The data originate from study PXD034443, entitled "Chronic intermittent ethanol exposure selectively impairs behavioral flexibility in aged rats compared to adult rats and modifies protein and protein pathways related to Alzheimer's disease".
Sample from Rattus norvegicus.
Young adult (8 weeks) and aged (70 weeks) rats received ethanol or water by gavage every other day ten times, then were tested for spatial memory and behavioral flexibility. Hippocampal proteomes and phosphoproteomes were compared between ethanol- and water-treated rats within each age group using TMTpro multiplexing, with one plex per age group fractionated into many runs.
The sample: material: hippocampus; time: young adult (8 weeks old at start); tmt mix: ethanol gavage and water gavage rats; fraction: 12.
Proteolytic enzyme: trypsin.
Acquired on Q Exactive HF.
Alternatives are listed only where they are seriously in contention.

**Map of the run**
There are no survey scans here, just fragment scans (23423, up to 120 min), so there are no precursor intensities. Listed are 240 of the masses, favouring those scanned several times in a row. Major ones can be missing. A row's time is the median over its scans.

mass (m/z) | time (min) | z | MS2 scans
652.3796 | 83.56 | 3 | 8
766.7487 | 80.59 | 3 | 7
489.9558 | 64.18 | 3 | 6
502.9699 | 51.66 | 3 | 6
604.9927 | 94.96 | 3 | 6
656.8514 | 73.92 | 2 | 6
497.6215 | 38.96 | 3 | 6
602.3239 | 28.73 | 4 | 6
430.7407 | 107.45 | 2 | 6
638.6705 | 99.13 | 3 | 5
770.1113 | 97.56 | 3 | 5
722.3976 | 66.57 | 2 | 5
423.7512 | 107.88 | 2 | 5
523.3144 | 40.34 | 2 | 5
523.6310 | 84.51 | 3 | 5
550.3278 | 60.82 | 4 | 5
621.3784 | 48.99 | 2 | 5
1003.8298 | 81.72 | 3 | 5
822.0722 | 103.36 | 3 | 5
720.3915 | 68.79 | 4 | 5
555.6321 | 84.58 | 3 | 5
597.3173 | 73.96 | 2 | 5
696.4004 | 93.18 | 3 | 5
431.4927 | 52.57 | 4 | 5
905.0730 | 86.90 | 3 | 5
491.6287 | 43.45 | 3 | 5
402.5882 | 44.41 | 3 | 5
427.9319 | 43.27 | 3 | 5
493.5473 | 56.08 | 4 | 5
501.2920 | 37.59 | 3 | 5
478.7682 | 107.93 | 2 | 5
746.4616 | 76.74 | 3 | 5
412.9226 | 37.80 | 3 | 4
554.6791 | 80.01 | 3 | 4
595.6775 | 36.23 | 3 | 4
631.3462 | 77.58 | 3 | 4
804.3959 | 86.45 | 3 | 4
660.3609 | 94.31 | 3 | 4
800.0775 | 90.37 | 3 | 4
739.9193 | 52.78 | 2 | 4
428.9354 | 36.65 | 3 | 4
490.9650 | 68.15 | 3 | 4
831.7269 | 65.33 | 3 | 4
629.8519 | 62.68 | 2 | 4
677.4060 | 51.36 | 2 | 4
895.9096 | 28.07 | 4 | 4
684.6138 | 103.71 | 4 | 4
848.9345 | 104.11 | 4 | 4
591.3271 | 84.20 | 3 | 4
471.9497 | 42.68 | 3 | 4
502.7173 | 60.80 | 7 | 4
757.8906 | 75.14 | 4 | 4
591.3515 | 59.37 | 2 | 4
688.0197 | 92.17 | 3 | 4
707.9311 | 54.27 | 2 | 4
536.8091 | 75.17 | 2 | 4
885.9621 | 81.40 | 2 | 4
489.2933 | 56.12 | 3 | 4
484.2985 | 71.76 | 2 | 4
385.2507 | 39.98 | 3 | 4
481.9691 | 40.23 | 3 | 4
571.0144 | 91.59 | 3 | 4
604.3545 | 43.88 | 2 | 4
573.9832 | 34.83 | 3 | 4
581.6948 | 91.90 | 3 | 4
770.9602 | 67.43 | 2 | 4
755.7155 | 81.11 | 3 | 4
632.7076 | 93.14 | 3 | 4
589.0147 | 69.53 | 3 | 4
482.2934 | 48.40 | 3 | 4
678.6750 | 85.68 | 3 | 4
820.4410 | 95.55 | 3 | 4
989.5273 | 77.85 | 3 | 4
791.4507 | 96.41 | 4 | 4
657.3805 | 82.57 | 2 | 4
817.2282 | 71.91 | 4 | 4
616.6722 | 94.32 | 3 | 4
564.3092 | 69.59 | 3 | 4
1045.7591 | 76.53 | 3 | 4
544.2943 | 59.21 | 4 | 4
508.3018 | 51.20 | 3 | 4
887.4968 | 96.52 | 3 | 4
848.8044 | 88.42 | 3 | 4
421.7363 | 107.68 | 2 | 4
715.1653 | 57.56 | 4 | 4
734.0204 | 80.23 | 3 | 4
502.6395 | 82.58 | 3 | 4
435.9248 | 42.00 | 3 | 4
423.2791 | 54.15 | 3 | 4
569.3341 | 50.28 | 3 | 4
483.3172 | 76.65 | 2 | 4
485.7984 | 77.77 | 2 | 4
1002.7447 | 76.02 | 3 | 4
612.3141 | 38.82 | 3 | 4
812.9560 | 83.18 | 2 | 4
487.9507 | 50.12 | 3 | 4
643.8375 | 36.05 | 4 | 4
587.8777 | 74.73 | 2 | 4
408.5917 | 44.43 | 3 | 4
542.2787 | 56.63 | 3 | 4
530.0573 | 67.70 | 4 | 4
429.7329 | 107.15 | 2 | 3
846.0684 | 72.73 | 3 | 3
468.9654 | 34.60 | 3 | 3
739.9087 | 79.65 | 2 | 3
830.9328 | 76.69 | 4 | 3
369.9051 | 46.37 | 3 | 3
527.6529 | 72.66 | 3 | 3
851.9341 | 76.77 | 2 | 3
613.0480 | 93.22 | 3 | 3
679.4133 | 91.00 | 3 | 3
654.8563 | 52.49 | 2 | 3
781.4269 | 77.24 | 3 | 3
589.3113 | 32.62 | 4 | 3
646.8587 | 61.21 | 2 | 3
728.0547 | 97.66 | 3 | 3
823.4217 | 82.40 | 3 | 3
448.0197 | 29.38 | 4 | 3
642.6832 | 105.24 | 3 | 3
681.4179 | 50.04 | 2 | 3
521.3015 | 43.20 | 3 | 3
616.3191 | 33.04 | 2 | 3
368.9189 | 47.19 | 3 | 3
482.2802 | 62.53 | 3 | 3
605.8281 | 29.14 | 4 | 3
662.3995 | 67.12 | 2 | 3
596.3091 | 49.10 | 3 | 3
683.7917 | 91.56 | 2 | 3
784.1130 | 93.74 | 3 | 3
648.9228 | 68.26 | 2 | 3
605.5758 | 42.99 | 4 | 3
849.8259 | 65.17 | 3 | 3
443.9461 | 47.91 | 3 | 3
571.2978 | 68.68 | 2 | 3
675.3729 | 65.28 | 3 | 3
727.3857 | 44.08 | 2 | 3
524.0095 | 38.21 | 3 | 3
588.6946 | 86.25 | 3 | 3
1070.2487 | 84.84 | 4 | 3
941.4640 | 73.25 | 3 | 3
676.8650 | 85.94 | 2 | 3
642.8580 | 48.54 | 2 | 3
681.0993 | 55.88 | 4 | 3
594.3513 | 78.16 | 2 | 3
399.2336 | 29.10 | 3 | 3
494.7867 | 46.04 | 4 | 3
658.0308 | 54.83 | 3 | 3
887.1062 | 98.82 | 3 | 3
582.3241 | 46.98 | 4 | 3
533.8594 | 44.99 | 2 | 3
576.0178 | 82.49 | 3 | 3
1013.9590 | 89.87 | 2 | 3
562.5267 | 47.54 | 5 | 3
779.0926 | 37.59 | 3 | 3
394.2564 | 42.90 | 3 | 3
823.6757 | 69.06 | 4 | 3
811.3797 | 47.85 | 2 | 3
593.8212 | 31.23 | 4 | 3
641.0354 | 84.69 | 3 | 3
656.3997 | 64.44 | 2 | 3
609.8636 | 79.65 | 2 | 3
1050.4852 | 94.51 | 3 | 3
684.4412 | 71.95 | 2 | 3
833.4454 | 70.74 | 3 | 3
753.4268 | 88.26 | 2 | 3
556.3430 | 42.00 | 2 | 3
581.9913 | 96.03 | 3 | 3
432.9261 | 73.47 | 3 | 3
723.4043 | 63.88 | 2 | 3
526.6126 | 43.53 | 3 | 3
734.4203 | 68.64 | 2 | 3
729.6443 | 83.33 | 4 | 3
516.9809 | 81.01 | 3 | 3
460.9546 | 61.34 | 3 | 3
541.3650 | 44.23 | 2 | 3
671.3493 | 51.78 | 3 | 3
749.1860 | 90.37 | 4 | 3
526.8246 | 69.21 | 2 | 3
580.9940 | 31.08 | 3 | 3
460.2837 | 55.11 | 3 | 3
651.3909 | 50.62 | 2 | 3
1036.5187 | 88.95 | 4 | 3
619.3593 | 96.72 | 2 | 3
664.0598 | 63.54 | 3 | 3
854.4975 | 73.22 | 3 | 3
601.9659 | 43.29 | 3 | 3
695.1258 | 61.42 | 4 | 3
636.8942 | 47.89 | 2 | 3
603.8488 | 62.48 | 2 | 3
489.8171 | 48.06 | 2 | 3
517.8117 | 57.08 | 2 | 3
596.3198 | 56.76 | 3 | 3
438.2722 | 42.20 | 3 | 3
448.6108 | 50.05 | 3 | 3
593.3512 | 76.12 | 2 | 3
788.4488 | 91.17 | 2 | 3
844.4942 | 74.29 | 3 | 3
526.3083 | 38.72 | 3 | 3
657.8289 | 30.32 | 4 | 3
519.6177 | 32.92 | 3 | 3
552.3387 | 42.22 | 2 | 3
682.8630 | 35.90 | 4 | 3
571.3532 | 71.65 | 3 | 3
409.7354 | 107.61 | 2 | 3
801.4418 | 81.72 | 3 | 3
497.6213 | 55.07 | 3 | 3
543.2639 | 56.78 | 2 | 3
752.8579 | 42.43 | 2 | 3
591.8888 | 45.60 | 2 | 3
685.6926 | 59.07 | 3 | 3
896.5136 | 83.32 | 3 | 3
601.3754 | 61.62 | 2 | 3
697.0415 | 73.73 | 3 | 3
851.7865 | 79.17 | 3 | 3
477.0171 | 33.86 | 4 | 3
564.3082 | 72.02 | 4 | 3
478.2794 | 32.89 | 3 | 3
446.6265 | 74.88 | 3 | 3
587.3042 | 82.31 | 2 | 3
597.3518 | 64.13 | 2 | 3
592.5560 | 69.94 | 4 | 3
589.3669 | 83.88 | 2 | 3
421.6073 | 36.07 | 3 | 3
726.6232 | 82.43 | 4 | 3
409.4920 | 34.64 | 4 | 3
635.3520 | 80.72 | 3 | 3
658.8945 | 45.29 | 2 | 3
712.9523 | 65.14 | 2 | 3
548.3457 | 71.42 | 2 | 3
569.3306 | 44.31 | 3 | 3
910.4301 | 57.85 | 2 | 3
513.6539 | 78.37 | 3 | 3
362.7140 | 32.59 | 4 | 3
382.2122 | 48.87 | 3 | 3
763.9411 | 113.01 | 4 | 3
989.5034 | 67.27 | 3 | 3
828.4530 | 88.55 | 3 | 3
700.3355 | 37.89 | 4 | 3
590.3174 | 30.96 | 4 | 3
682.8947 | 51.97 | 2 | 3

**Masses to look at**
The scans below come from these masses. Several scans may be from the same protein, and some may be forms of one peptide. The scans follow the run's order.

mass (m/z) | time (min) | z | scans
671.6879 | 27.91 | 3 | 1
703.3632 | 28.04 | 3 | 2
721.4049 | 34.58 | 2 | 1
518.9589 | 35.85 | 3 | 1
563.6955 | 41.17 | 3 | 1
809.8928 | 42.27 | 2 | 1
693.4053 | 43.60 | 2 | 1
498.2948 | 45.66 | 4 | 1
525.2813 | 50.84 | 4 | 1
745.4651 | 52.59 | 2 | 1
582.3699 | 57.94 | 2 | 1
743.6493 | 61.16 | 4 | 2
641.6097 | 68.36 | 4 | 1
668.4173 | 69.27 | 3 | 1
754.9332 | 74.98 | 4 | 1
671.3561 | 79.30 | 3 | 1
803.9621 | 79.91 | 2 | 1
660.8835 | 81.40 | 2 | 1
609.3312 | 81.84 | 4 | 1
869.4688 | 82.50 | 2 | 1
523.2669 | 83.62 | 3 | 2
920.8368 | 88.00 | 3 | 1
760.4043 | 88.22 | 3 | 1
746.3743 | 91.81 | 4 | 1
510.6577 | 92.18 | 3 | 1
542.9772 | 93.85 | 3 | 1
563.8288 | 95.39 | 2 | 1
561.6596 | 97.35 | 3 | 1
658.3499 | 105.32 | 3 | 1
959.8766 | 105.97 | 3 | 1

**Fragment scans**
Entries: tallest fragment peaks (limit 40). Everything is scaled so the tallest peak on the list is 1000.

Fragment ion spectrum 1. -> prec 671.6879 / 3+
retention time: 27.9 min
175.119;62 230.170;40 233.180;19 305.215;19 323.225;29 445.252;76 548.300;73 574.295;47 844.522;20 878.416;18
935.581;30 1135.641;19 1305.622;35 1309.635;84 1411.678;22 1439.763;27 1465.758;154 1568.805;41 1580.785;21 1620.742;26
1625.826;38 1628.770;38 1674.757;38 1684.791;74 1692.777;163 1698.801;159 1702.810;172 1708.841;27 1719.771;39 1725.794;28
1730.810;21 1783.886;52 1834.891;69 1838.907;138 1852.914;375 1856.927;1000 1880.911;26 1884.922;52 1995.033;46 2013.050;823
Interpretation: [+304.2071]-GADSGGEK[+304.2071]EEGVNR, probability 0.99
Source protein: Similar to RIKEN cDNA 2610029G23 (Predicted), isoform CRA_a (Pbdc1, A6IV25)
Peak annotations:
  175.119 y1
  445.252 y4
  574.295 y5
  1135.641 y7
  1465.758 y11
  1580.785 y12
  548.300 b3
  878.416 b7
  1439.763 b9
  1568.805 b10
  1625.826 b11
  2013.050 precursor
  305.215 whole tag

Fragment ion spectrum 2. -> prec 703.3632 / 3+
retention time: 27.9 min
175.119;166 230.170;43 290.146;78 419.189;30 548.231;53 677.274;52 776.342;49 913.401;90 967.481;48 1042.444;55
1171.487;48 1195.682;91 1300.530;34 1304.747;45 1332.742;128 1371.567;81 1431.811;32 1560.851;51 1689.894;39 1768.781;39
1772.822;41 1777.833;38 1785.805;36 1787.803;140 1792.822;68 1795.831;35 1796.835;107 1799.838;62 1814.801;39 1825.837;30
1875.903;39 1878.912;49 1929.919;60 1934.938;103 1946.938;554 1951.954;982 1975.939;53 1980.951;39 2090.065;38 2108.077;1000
Interpretation: [+304.2071]-K[+304.2071]AEEEHVEEEDR, probability 0.99
Source protein: Erythrocyte membrane protein band 4.1-like 3 (Epb41l3, A6KF70)
Peak annotations:
  175.119 y1
  290.146 y2
  419.189 y3
  548.231 y4
  677.274 y5
  776.342 y6
  913.401 y7
  1042.444 y8
  1171.487 y9
  1300.530 y10
  1371.567 y11
  1195.682 b5
  1332.742 b6
  1431.811 b7
  1560.851 b8
  1689.894 b9
  967.481 b11^2
  1304.747 a6
  2108.077 precursor

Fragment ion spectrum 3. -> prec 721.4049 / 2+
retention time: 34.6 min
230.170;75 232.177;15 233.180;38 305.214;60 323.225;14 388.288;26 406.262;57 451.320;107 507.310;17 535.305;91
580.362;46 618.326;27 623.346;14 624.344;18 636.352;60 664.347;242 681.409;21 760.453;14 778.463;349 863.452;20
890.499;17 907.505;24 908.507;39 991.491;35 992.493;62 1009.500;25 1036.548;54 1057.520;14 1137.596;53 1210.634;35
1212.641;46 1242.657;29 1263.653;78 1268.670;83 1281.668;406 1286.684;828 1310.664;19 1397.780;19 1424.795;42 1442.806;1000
Interpretation: [+304.2071]-TEEPTEK[+304.2071], probability 0.99
Source protein: Unconventional myosin-Va (Myo5a, Q9QYF3)
Peak annotations:
  451.320 y1
  580.362 y2
  681.409 y3
  778.463 y4
  907.505 y5
  1036.548 y6
  406.262 b1
  535.305 b2
  664.347 b3
  991.491 b6
  760.453 y4-H2O
  507.310 a2
  636.352 a3
  305.214 whole tag

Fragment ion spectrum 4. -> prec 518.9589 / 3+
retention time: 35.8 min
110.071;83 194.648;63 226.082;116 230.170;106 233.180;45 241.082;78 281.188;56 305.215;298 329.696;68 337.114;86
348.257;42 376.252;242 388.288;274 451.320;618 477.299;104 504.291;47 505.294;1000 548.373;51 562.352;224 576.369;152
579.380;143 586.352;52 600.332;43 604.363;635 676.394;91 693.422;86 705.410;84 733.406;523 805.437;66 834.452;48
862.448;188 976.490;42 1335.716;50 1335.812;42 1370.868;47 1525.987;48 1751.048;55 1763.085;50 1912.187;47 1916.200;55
Interpretation: [+304.2071]-AEVEENQK[+304.2071], probability 0.99
Source protein: UDP-glucose:glycoprotein glucosyltransferase 1 (Uggt1, Q9JLA3)
Peak annotations:
  451.320 y1
  579.380 y2
  693.422 y3
  376.252 b1
  505.294 b2
  604.363 b3
  733.406 b4
  862.448 b5
  976.490 b6
  562.352 y2-NH3
  676.394 y3-NH3
  805.437 y4-NH3
  586.352 b3-H2O
  348.257 a1
  477.299 a2
  576.369 a3
  705.410 a4
  834.452 a5
  305.215 whole tag

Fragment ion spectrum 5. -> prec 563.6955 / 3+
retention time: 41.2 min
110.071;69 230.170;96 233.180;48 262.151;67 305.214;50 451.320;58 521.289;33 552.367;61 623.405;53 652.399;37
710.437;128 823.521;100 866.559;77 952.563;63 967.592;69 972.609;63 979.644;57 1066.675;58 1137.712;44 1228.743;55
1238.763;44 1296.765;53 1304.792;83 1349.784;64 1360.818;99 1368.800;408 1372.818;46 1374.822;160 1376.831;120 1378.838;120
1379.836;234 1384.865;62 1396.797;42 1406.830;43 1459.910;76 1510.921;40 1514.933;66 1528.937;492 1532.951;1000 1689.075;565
Interpretation: [+304.2071]-K[+304.2071]ELSATK[+304.2071], probability 0.90
Source protein: Huntingtin (Htt, P51111)
Peak annotations:
  451.320 y1
  552.367 y2
  623.405 y3
  710.437 y4
  823.521 y5
  952.563 y6
  866.559 b2
  979.644 b3
  1066.675 b4
  1137.712 b5
  1238.763 b6
  1689.075 precursor
  305.214 whole tag

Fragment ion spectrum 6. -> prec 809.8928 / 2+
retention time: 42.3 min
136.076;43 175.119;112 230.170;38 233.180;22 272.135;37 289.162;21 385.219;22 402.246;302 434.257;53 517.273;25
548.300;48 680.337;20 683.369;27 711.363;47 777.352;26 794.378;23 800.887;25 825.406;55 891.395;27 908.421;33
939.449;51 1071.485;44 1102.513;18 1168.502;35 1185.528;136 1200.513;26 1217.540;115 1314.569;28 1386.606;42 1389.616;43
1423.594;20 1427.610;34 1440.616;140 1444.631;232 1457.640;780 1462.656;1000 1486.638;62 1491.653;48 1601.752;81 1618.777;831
Interpretation: [+304.2071]-ENYNNYDLNR, probability 0.99
Source protein: Carboxypeptidase M (Cpm, A6IGT0)
Peak annotations:
  175.119 y1
  289.162 y2
  402.246 y3
  517.273 y4
  680.337 y5
  794.378 y6
  908.421 y7
  1071.485 y8
  1185.528 y9
  434.257 b1
  548.300 b2
  711.363 b3
  825.406 b4
  939.449 b5
  1102.513 b6
  1217.540 b7
  272.135 y2-NH3
  385.219 y3-NH3
  777.352 y6-NH3
  891.395 y7-NH3
  1168.502 y9-NH3
  1200.513 b7-NH3
  683.369 a3
  800.887 precursor-H2O^2
  1618.777 precursor
  136.076 imm. Y

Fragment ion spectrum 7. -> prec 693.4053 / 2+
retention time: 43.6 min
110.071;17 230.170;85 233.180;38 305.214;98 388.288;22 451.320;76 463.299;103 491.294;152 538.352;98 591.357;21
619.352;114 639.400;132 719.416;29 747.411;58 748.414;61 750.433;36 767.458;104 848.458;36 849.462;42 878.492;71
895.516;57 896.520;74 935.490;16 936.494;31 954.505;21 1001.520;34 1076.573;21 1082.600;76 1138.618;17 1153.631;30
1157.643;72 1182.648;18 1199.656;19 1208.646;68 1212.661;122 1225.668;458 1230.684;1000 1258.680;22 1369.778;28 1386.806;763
Interpretation: no peptide assigned

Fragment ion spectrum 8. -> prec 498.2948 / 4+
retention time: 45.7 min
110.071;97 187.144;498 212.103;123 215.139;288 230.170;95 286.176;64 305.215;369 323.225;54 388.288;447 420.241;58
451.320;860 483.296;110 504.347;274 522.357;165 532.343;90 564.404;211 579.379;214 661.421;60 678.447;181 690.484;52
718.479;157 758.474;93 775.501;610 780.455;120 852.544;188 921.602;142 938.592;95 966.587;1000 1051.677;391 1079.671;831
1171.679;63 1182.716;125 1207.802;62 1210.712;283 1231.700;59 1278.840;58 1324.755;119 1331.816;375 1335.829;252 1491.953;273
Interpretation: [+304.2071]-DK[+304.2071]NLMNSGAK[+304.2071], probability 0.99
Source protein: Unconventional myosin-Va (Myo5a, Q9QYF3)
Peak annotations:
  451.320 y1
  522.357 y2
  579.379 y3
  780.455 y5
  420.241 b1
  852.544 b2
  966.587 b3
  1079.671 b4
  1210.712 b5
  1324.755 b6
  504.347 y2-H2O
  938.592 a3
  1051.677 a4
  1182.716 a5
  305.215 whole tag

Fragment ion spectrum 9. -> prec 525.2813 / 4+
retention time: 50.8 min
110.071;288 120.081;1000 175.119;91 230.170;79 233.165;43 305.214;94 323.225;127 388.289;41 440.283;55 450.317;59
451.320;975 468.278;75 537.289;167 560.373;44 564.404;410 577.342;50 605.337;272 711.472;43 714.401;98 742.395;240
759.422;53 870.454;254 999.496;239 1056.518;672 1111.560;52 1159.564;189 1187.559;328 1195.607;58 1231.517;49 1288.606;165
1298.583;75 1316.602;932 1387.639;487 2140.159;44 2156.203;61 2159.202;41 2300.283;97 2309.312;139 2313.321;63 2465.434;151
Interpretation: [+304.2071]-YHHQEGMEAFLK[+304.2071], probability 0.99
Source protein: Carboxypeptidase M (Cpm, A6IGT0)
Peak annotations:
  451.320 y1
  564.404 y2
  711.472 y3
  468.278 b1
  605.337 b2
  742.395 b3
  870.454 b4
  999.496 b5
  1056.518 b6
  1187.559 b7
  1316.602 b8
  1387.639 b9
  1298.583 b8-H2O
  440.283 a1
  577.342 a2
  714.401 a3
  1159.564 a7
  1288.606 a8
  110.071 imm. H
  120.081 imm. F
  305.214 whole tag

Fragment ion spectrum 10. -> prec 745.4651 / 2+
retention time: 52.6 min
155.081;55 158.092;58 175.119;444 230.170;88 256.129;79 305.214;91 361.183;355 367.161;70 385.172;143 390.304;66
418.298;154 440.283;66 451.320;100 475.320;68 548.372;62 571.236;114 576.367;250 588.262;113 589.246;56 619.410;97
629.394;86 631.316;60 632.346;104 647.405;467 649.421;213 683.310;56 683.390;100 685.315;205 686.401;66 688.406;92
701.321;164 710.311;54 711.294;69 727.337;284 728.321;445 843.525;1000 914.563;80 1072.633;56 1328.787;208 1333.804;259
Interpretation: [+304.2071]-LGTAPPPTK[+304.2071], probability 0.99
Source protein: Vacuolar protein sorting-associated protein 18 homolog (Vps18, F7F0E9)
Peak annotations:
  451.320 y1
  649.421 y3
  843.525 y5
  914.563 y6
  1072.633 y8
  418.298 b1
  475.320 b2
  576.367 b3
  647.405 b4
  629.394 b4-H2O
  390.304 a1
  548.372 a3
  619.410 a4
  305.214 whole tag

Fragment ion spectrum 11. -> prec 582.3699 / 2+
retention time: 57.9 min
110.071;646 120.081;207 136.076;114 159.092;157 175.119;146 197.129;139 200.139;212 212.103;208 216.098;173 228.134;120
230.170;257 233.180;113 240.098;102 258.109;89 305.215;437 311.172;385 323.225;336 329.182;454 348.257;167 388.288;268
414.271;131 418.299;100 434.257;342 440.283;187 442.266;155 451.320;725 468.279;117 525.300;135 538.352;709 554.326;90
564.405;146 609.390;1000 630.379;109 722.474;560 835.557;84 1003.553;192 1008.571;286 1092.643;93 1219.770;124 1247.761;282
Interpretation: LTNLLASK[+304.2071], probability 0.99
Source protein: Tetratricopeptide repeat protein 5 (Ttc5, Q5BK48)
Peak annotations:
  451.320 y1
  538.352 y2
  609.390 y3
  722.474 y4
  835.557 y5
  329.182 b3
  442.266 b4
  197.129 b2-H2O
  311.172 b3-H2O
  414.271 a4
  200.139 int. NL-CO
  216.098 int. TN
  228.134 int. NL
  305.215 whole tag

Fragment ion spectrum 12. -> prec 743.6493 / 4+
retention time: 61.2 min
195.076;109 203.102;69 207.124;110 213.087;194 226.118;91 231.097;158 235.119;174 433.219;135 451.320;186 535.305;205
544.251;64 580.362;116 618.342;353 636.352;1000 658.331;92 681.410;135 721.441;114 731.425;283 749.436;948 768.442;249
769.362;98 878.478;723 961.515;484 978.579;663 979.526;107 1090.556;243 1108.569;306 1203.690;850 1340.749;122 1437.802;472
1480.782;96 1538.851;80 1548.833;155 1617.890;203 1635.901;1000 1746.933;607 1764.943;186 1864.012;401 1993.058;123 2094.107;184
Interpretation: [+304.2071]-TETIETEVEPTPHPQPLSTEK[+304.2071], probability 0.99
Source protein: Erythrocyte membrane protein band 4.1-like 3 (Epb41l3, A6KF70)
Peak annotations:
  451.320 y1
  580.362 y2
  681.410 y3
  768.442 y4
  978.579 y6
  1203.690 y8
  1340.749 y9
  1437.802 y10
  1538.851 y11
  1635.901 y12
  1764.943 y13
  1864.012 y14
  1993.058 y15
  2094.107 y16
  535.305 b2
  636.352 b3
  749.436 b4
  878.478 b5
  979.526 b6
  1108.569 b7
  1617.890 y12-H2O
  1746.933 y13-H2O
  618.342 b3-H2O
  731.425 b4-H2O
  961.515 b6-H2O
  1090.556 b7-H2O
  721.441 a4
  203.102 int. ET-CO
  207.124 int. PH-CO
  213.087 int. ET-H2O
  226.118 int. PQ
  231.097 int. ET
  235.119 int. PH
  433.219 int. PTPH
  658.331 int. PTPHPQ

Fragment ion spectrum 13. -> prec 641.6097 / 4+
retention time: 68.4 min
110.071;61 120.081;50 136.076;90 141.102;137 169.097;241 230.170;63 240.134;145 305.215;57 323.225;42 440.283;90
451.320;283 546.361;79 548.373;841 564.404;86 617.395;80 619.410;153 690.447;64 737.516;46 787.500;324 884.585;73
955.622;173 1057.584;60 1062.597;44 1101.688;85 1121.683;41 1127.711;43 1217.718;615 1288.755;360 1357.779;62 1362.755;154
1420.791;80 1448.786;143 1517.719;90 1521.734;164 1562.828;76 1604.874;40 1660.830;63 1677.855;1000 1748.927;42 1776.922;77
Interpretation: [+304.2071]-K[+304.2071]FAFDAC[+57.0215]NDVPAAPK[+304.2071], probability 0.99
Source protein: Scaffold attachment factor B1 (Safb, O88453)
Peak annotations:
  451.320 y1
  548.373 y2
  619.410 y3
  690.447 y4
  787.500 y5
  737.516 b1
  884.585 b2
  955.622 b3
  1217.718 b5
  1288.755 b6
  1448.786 b7
  1562.828 b8
  1677.855 b9
  1776.922 b10
  1660.830 b9-NH3
  1420.791 a7
  1748.927 a10
  141.102 int. PA-CO
  169.097 int. PA
  240.134 int. PAA
  120.081 imm. F
  305.215 whole tag

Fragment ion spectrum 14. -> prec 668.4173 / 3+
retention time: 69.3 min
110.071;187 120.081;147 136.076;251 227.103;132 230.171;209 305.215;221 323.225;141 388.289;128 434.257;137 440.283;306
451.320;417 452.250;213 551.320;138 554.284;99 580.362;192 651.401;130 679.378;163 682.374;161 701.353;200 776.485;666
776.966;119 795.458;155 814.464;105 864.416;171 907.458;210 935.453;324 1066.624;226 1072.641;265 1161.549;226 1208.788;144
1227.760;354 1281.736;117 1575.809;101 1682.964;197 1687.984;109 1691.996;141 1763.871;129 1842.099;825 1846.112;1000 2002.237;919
Interpretation: [+304.2071]-EFTIK[+304.2071]PLDK[+304.2071], probability 0.99
Source protein: Merlin (Nf2, Q63648)
Peak annotations:
  451.320 y1
  776.485 y4
  1208.788 y5
  434.257 b1
  682.374 b3
  795.458 b4
  1227.760 b5
  776.966 b8^2
  120.081 imm. F
  305.215 whole tag

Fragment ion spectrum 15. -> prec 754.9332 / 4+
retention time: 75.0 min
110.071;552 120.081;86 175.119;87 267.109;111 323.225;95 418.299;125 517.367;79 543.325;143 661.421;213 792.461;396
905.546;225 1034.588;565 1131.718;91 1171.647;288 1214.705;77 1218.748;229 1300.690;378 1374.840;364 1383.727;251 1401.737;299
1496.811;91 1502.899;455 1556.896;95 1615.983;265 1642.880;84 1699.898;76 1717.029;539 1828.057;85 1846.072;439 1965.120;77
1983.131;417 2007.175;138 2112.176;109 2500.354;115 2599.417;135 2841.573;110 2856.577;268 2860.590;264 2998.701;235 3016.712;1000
Interpretation: [+304.2071]-IVSGMLEHETIQGVSGVK[+304.2071]PTGLR, probability 0.99
Source protein: Unconventional myosin-Va (Myo5a, Q9QYF3)
Peak annotations:
  175.119 y1
  543.325 y5
  1131.718 y8
  1218.748 y9
  1374.840 y11
  1502.899 y12
  1615.983 y13
  1717.029 y14
  1846.072 y15
  1983.131 y16
  2112.176 y17
  2500.354 y21
  2599.417 y22
  418.299 b1
  517.367 b2
  661.421 b4
  792.461 b5
  905.546 b6
  1034.588 b7
  1171.647 b8
  1300.690 b9
  1401.737 b10
  1642.880 b12
  1699.898 b13
  1828.057 y15-H2O
  1965.120 y16-H2O
  1383.727 b10-H2O
  1496.811 b11-H2O
  3016.712 precursor
  267.109 int. EH
  110.071 imm. H

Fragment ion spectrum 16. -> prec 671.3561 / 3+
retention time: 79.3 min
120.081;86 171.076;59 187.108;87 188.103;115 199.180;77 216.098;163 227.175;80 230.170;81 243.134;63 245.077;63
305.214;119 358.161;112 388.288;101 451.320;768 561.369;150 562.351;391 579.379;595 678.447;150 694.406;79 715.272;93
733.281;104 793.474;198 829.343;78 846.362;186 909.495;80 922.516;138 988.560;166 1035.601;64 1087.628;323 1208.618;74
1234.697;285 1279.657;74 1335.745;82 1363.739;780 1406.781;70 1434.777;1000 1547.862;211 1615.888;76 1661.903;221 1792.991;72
Interpretation: NTMTDSTILLEDVQK[+304.2071], probability 0.99
Source protein: Unconventional myosin-Va (Myo5a, Q9QYF3)
Peak annotations:
  451.320 y1
  579.379 y2
  678.447 y3
  793.474 y4
  922.516 y5
  1035.601 y6
  216.098 b2
  561.369 y2-H2O
  562.351 y2-NH3
  1547.862 y11-NH3
  733.281 b7-H2O
  846.362 b8-H2O
  188.103 a2
  358.161 int. LED
  305.214 whole tag

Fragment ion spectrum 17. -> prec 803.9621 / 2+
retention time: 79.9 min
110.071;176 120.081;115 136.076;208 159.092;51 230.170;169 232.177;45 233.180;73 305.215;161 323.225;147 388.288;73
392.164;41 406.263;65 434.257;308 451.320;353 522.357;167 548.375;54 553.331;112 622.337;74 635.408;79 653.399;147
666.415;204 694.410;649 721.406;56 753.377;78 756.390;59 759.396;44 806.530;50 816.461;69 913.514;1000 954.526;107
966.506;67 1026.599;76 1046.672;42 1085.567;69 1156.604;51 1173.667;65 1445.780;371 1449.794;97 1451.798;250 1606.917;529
Interpretation: [+304.2071]-EFIPYMAK[+304.2071], probability 0.99
Source protein: UDP-glucose:glycoprotein glucosyltransferase 1 (Uggt1, Q9JLA3)
Peak annotations:
  451.320 y1
  522.357 y2
  653.399 y3
  816.461 y4
  913.514 y5
  1026.599 y6
  1173.667 y7
  434.257 b1
  694.410 b3
  954.526 b5
  1085.567 b6
  1156.604 b7
  406.263 a1
  553.331 a2
  666.415 a3
  1606.917 precursor
  392.164 int. PYM
  120.081 imm. F
  136.076 imm. Y
  305.215 whole tag

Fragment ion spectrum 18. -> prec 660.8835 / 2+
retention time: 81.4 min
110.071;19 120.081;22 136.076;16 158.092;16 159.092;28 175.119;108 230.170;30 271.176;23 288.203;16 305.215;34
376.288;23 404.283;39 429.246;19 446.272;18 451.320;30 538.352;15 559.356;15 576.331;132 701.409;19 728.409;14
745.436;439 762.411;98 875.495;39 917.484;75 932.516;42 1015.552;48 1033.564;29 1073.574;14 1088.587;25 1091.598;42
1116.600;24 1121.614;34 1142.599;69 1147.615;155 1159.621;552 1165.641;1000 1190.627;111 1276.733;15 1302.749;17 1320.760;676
Interpretation: [+304.2071]-VGDWLGTIR, probability 0.99
Source protein: Huntingtin (Htt, P51111)
Peak annotations:
  175.119 y1
  288.203 y2
  446.272 y4
  559.356 y5
  745.436 y6
  917.484 y8
  404.283 b1
  576.331 b3
  762.411 b4
  875.495 b5
  932.516 b6
  1033.564 b7
  158.092 y1-NH3
  271.176 y2-NH3
  429.246 y4-NH3
  728.409 y6-NH3
  1015.552 b7-H2O
  376.288 a1
  1320.760 precursor
  159.092 imm. W
  305.215 whole tag

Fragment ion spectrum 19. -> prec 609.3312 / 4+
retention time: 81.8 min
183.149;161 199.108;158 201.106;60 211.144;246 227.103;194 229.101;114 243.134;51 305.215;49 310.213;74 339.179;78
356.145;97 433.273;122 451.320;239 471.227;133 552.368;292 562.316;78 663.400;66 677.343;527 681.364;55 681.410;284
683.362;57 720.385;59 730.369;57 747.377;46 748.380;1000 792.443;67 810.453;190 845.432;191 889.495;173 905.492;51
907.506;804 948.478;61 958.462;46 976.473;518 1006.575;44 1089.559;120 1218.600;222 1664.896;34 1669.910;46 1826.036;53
Interpretation: [+304.2071]-QEDAPMIEPLVPEETK[+304.2071], probability 0.99
Source protein: Erythrocyte membrane protein band 4.1-like 3 (Epb41l3, A6KF70)
Peak annotations:
  451.320 y1
  552.368 y2
  681.410 y3
  810.453 y4
  907.506 y5
  1006.575 y6
  433.273 b1
  562.316 b2
  677.343 b3
  748.380 b4
  845.432 b5
  976.473 b6
  1089.559 b7
  1218.600 b8
  663.400 y3-H2O
  792.443 y4-H2O
  889.495 y5-H2O
  1669.910 y12-NH3
  730.369 b4-H2O
  958.462 b6-H2O
  720.385 a4
  948.478 a6
  183.149 int. PL-CO
  199.108 int. EP-CO
  201.106 int. PM-CO
  211.144 int. PL
  227.103 int. EP
  229.101 int. PM
  243.134 int. IE
  310.213 int. PLV
  356.145 int. PEE
  471.227 int. PMIE
  681.364 int. PMIEPL
  305.215 whole tag

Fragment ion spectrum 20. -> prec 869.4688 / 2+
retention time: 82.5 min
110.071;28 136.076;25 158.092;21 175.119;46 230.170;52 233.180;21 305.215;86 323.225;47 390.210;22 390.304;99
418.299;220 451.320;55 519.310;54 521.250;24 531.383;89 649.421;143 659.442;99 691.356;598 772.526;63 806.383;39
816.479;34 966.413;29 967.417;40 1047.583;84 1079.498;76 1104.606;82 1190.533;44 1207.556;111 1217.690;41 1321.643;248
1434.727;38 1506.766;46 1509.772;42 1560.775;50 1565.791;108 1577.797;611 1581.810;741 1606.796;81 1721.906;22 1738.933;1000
Interpretation: [+304.2071]-IIQLC[+57.0215]DGIMASGR, probability 0.99
Source protein: Huntingtin (Htt, P51111)
Peak annotations:
  175.119 y1
  390.210 y4
  521.250 y5
  691.356 y7
  806.383 y8
  966.413 y9
  1079.498 y10
  1207.556 y11
  418.299 b1
  531.383 b2
  659.442 b3
  772.526 b4
  1047.583 b6
  1104.606 b7
  1217.690 b8
  158.092 y1-NH3
  1190.533 y11-NH3
  390.304 a1
  305.215 whole tag

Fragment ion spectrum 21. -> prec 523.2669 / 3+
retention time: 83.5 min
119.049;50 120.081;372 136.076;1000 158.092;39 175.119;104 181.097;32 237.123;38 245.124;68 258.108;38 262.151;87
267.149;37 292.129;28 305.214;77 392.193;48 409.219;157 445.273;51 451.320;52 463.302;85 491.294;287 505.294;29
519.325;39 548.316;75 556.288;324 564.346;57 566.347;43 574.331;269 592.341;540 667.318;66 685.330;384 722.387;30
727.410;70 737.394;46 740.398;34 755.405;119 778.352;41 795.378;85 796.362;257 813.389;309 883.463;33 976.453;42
Interpretation: [+304.2071]-WTYQEFFSR, probability 0.99
Source protein: Unconventional myosin-Va (Myo5a, Q9QYF3)
Peak annotations:
  175.119 y1
  262.151 y2
  409.219 y3
  556.288 y4
  685.330 y5
  813.389 y6
  976.453 y7
  491.294 b1
  592.341 b2
  755.405 b3
  883.463 b4
  158.092 y1-NH3
  245.124 y2-NH3
  392.193 y3-NH3
  667.318 y5-H2O
  795.378 y6-H2O
  796.362 y6-NH3
  574.331 b2-H2O
  737.394 b3-H2O
  463.302 a1
  564.346 a2
  727.410 a3
  258.108 int. QE
  292.129 int. YQ
  120.081 imm. F
  136.076 imm. Y
  305.214 whole tag

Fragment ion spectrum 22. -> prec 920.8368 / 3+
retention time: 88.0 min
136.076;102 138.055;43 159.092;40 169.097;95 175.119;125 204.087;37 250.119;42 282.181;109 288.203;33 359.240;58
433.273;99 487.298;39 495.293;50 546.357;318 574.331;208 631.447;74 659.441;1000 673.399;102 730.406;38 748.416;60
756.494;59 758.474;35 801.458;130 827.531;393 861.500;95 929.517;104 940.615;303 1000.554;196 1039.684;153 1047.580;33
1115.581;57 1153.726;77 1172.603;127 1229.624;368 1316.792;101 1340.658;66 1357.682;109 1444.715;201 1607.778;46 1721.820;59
Interpretation: [+304.2071]-QLIPALVNYSQGGDAQQVSQAIR, probability 0.99
Source protein: Vacuolar protein sorting-associated protein 18 homolog (Vps18, F7F0E9)
Peak annotations:
  175.119 y1
  288.203 y2
  359.240 y3
  487.298 y4
  574.331 y5
  673.399 y6
  801.458 y7
  929.517 y8
  1000.554 y9
  1115.581 y10
  1172.603 y11
  1229.624 y12
  1357.682 y13
  1444.715 y14
  1607.778 y15
  1721.820 y16
  433.273 b1
  546.357 b2
  659.441 b3
  756.494 b4
  827.531 b5
  940.615 b6
  1039.684 b7
  1153.726 b8
  1316.792 b9
  1340.658 y13-NH3
  631.447 a3
  169.097 int. PA
  282.181 int. IPA
  495.293 int. PALVN
  136.076 imm. Y

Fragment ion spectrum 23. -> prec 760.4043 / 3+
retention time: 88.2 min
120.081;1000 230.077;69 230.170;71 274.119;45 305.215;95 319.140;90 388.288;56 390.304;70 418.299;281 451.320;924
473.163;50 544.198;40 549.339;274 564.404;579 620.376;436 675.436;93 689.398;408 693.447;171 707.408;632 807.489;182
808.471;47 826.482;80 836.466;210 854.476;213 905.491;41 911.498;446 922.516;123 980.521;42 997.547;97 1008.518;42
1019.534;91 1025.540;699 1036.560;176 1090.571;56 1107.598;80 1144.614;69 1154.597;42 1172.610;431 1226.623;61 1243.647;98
Interpretation: [+304.2071]-IMASFGNFANDNEIK[+304.2071], probability 0.99
Source protein: Huntingtin (Htt, P51111)
Peak annotations:
  451.320 y1
  564.404 y2
  693.447 y3
  807.489 y4
  922.516 y5
  1036.560 y6
  1107.598 y7
  418.299 b1
  549.339 b2
  620.376 b3
  707.408 b4
  854.476 b5
  911.498 b6
  1025.540 b7
  1172.610 b8
  1243.647 b9
  675.436 y3-H2O
  905.491 y5-NH3
  1019.534 y6-NH3
  1090.571 y7-NH3
  689.398 b4-H2O
  836.466 b5-H2O
  1008.518 b7-NH3
  1154.597 b8-H2O
  1226.623 b9-NH3
  390.304 a1
  826.482 a5
  997.547 a7
  1144.614 a8
  230.077 int. ND
  319.140 int. FGN
  473.163 int. NDNE
  120.081 imm. F
  305.215 whole tag

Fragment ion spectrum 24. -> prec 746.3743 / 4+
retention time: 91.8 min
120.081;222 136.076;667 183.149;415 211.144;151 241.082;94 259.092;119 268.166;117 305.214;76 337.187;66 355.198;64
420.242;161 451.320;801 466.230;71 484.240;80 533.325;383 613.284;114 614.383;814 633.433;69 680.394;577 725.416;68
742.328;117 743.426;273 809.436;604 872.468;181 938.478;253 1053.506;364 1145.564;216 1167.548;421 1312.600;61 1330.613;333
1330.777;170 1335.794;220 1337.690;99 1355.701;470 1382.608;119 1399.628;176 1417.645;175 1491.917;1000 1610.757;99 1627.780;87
Interpretation: [+304.2071]-DIFEEDNYSPIPIGSEEEYK[+304.2071], probability 0.99
Source protein: Exocyst complex component 6 (Exoc6, O54923)
Peak annotations:
  451.320 y1
  614.383 y2
  743.426 y3
  872.468 y4
  1145.564 y7
  1355.701 y9
  420.242 b1
  533.325 b2
  680.394 b3
  809.436 b4
  938.478 b5
  1053.506 b6
  1167.548 b7
  1330.613 b8
  1417.645 b9
  1627.780 b11
  725.416 y3-H2O
  1337.690 y9-H2O
  1312.600 b8-H2O
  1399.628 b9-H2O
  1610.757 b11-NH3
  183.149 int. PI-CO
  211.144 int. PI
  241.082 int. EE-H2O
  259.092 int. EE
  268.166 int. PIG
  355.198 int. PIGS
  484.240 int. PIGSE
  613.284 int. PIGSEE
  120.081 imm. F
  136.076 imm. Y
  305.214 whole tag

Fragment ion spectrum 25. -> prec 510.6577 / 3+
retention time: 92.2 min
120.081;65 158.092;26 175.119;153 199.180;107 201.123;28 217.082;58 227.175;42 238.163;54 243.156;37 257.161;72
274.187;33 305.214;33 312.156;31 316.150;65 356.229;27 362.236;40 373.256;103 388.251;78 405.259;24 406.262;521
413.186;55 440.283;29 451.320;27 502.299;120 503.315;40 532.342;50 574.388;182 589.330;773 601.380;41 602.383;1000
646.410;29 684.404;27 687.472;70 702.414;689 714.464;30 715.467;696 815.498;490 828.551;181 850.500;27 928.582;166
Interpretation: [+304.2071]-TPVILISEVVR, probability 0.99
Source protein: Huntingtin (Htt, P51111)
Peak annotations:
  175.119 y1
  274.187 y2
  373.256 y3
  502.299 y4
  589.330 y5
  702.414 y6
  815.498 y7
  928.582 y8
  406.262 b1
  503.315 b2
  602.383 b3
  715.467 b4
  828.551 b5
  158.092 y1-NH3
  257.161 y2-NH3
  356.229 y3-NH3
  684.404 y6-H2O
  574.388 a3
  687.472 a4
  199.180 int. IL-CO
  201.123 int. IS
  217.082 int. SE
  227.175 int. IL
  316.150 int. SEV
  305.214 whole tag

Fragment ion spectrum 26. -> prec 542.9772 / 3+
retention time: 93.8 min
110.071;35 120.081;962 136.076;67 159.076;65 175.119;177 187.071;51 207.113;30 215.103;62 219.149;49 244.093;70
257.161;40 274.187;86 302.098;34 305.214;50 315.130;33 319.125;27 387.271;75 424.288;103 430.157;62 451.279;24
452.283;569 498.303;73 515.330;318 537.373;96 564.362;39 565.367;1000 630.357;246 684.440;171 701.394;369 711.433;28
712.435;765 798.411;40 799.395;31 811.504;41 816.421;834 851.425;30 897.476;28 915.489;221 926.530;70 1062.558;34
Interpretation: [+304.2071]-FLFVDADQIVR, probability 0.99
Source protein: UDP-glucose:glycoprotein glucosyltransferase 1 (Uggt1, Q9JLA3)
Peak annotations:
  175.119 y1
  274.187 y2
  387.271 y3
  515.330 y4
  630.357 y5
  701.394 y6
  816.421 y7
  915.489 y8
  1062.558 y9
  452.283 b1
  565.367 b2
  712.435 b3
  811.504 b4
  926.530 b5
  257.161 y2-NH3
  498.303 y4-NH3
  798.411 y7-H2O
  799.395 y7-NH3
  897.476 y8-H2O
  424.288 a1
  537.373 a2
  684.440 a3
  159.076 int. DA-CO
  187.071 int. DA
  215.103 int. VD
  244.093 int. DQ
  302.098 int. DAD
  315.130 int. ADQ
  430.157 int. DADQ
  120.081 imm. F
  305.214 whole tag

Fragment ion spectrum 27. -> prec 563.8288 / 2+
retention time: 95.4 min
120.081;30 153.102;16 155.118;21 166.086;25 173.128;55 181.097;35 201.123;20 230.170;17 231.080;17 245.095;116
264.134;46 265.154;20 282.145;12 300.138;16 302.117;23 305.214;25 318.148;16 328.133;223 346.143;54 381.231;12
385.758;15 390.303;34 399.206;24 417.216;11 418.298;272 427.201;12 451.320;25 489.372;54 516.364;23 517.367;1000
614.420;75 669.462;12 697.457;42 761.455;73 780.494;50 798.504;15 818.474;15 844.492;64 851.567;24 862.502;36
Interpretation: none found

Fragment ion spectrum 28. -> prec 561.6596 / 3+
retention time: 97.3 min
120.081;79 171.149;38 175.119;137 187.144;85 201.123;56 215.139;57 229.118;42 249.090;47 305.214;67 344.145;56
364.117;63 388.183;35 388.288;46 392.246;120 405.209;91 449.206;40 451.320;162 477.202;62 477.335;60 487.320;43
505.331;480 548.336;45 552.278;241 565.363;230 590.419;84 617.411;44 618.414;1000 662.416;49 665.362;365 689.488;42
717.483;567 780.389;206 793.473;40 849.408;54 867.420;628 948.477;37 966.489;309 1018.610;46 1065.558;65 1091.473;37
Interpretation: [+304.2071]-SLLVVSDLFTER, probability 0.99
Source protein: a variant or close relative of Huntingtin (Htt, P51111)
Peak annotations:
  175.119 y1
  405.209 y3
  552.278 y4
  665.362 y5
  780.389 y6
  867.420 y7
  966.489 y8
  1065.558 y9
  392.246 b1
  505.331 b2
  618.414 b3
  717.483 b4
  1018.610 b7
  388.183 y3-NH3
  849.408 y7-H2O
  948.477 y8-H2O
  487.320 b2-H2O
  477.335 a2
  590.419 a3
  689.488 a4
  201.123 int. DL-CO
  229.118 int. DL
  120.081 imm. F
  305.214 whole tag

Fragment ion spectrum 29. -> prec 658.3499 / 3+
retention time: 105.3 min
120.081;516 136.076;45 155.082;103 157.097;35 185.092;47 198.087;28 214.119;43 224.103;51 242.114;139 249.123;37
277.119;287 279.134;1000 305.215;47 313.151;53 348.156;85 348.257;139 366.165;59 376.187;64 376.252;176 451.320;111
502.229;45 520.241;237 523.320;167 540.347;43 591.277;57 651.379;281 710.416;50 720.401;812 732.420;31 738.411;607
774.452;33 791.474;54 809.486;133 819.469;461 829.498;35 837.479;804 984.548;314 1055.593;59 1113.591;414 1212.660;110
Interpretation: [+304.2071]-AFQSVFEVVAAPGSPY, probability 0.99
Source protein: Huntingtin (Htt, P51111)
Peak annotations:
  279.134 y2
  366.165 y3
  520.241 y5
  591.277 y6
  376.252 b1
  523.320 b2
  651.379 b3
  738.411 b4
  837.479 b5
  984.548 b6
  1113.591 b7
  1212.660 b8
  348.156 y3-H2O
  502.229 y5-H2O
  720.401 b4-H2O
  819.469 b5-H2O
  348.257 a1
  710.416 a4
  809.486 a5
  155.082 int. PG
  157.097 int. SP-CO
  185.092 int. SP
  224.103 int. PGS-H2O
  242.114 int. PGS
  249.123 int. FE-CO
  277.119 int. FE
  313.151 int. APGS
  376.187 int. VFE
  120.081 imm. F
  136.076 imm. Y
  305.215 whole tag

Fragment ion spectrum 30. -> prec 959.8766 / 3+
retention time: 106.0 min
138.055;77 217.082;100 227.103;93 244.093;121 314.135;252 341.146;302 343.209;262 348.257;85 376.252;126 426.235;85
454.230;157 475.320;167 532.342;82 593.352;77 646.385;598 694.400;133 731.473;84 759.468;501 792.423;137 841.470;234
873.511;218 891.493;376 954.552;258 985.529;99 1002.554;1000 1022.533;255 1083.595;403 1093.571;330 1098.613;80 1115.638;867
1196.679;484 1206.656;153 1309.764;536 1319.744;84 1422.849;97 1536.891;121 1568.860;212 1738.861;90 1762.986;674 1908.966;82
Interpretation: [+304.2071]-AVGNINELPENILLELFTHIPAR, probability 0.99
Source protein: F-box protein 44 (Fbxo44, D4A6R1)
Peak annotations:
  343.209 y3
  593.352 y5
  694.400 y6
  841.470 y7
  954.552 y8
  1083.595 y9
  1196.679 y10
  1309.764 y11
  1422.849 y12
  1536.891 y13
  1762.986 y15
  376.252 b1
  475.320 b2
  532.342 b3
  646.385 b4
  759.468 b5
  873.511 b6
  1002.554 b7
  1115.638 b8
  1568.860 b12
  985.529 b7-NH3
  1098.613 b8-NH3
  348.257 a1
  731.473 a5
  227.103 int. PE
  244.093 int. NE
  341.146 int. PEN
  454.230 int. NELP

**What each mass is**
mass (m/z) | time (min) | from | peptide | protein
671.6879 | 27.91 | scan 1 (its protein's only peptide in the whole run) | [+304.2071]-GADSGGEK[+304.2071]EEGVNR | Pbdc1 (rests on one peptide)
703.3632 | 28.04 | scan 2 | [+304.2071]-K[+304.2071]AEEEHVEEEDR | Epb41l3
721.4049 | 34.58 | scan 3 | [+304.2071]-TEEPTEK[+304.2071] | Myo5a
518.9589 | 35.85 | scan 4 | [+304.2071]-AEVEENQK[+304.2071] | Uggt1
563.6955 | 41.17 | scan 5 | [+304.2071]-K[+304.2071]ELSATK[+304.2071] | Htt
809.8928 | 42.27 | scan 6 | [+304.2071]-ENYNNYDLNR | Cpm
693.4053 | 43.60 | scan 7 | unknown | -
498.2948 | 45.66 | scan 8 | [+304.2071]-DK[+304.2071]NLMNSGAK[+304.2071] | Myo5a
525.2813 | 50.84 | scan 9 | [+304.2071]-YHHQEGMEAFLK[+304.2071] | Cpm
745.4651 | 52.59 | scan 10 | [+304.2071]-LGTAPPPTK[+304.2071] | Vps18
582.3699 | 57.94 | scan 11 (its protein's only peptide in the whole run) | LTNLLASK[+304.2071] | Ttc5 (rests on one peptide)
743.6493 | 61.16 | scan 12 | [+304.2071]-TETIETEVEPTPHPQPLSTEK[+304.2071] | Epb41l3
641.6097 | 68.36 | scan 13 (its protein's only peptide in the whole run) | [+304.2071]-K[+304.2071]FAFDAC[+57.0215]NDVPAAPK[+304.2071] | Safb (rests on one peptide)
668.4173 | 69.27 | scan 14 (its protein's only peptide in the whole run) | [+304.2071]-EFTIK[+304.2071]PLDK[+304.2071] | Nf2 (rests on one peptide)
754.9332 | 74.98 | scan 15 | [+304.2071]-IVSGMLEHETIQGVSGVK[+304.2071]PTGLR | Myo5a
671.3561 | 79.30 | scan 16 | NTMTDSTILLEDVQK[+304.2071] | Myo5a
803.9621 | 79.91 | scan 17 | [+304.2071]-EFIPYMAK[+304.2071] | Uggt1
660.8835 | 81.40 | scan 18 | [+304.2071]-VGDWLGTIR | Htt
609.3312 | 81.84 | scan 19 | [+304.2071]-QEDAPMIEPLVPEETK[+304.2071] | Epb41l3
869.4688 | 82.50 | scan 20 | [+304.2071]-IIQLC[+57.0215]DGIMASGR | Htt
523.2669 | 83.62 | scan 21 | [+304.2071]-WTYQEFFSR | Myo5a
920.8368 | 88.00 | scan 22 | [+304.2071]-QLIPALVNYSQGGDAQQVSQAIR | Vps18
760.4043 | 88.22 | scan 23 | [+304.2071]-IMASFGNFANDNEIK[+304.2071] | Htt
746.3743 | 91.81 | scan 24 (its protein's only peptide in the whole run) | [+304.2071]-DIFEEDNYSPIPIGSEEEYK[+304.2071] | Exoc6 (rests on one peptide)
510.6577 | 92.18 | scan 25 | [+304.2071]-TPVILISEVVR | Htt
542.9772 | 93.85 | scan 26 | [+304.2071]-FLFVDADQIVR | Uggt1
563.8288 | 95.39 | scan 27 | unknown | -
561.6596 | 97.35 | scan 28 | [+304.2071]-SLLVVSDLFTER | a variant or close relative of Htt
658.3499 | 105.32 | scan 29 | [+304.2071]-AFQSVFEVVAAPGSPY | Htt
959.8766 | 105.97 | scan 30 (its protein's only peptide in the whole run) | [+304.2071]-AVGNINELPENILLELFTHIPAR | Fbxo44 (rests on one peptide)

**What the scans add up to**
- Scans 2, 12 and 19: 3 peptides of Erythrocyte membrane protein band 4.1-like 3 (Epb41l3, A6KF70). These scans cover residues 494-505, 786-801 and 846-866 of its 1105 residues.
- Scans 3, 8, 15, 16 and 21: 5 peptides of Unconventional myosin-Va (Myo5a, Q9QYF3). These scans cover residues 701-709, 1140-1146, 1287-1301, 1598-1620 and 1705-1714 of its 1828 residues.
- Scans 4, 17 and 26: 3 peptides of UDP-glucose:glycoprotein glucosyltransferase 1 (Uggt1, Q9JLA3). These scans cover residues 371-378, 1301-1308 and 1354-1364 of its 1551 residues.
- Scans 5, 18, 20, 23, 25, 28 and 29: 7 peptides of Huntingtin (Htt, P51111) or of its close relatives.
- Scans 6 and 9: 2 peptides of Carboxypeptidase M (Cpm, A6IGT0). These scans cover residues 22-33 and 145-154 of its 443 residues.
- Scans 10 and 22: 2 peptides of Vacuolar protein sorting-associated protein 18 homolog (Vps18, F7F0E9). These scans cover residues 625-647 and 902-910 of its 973 residues.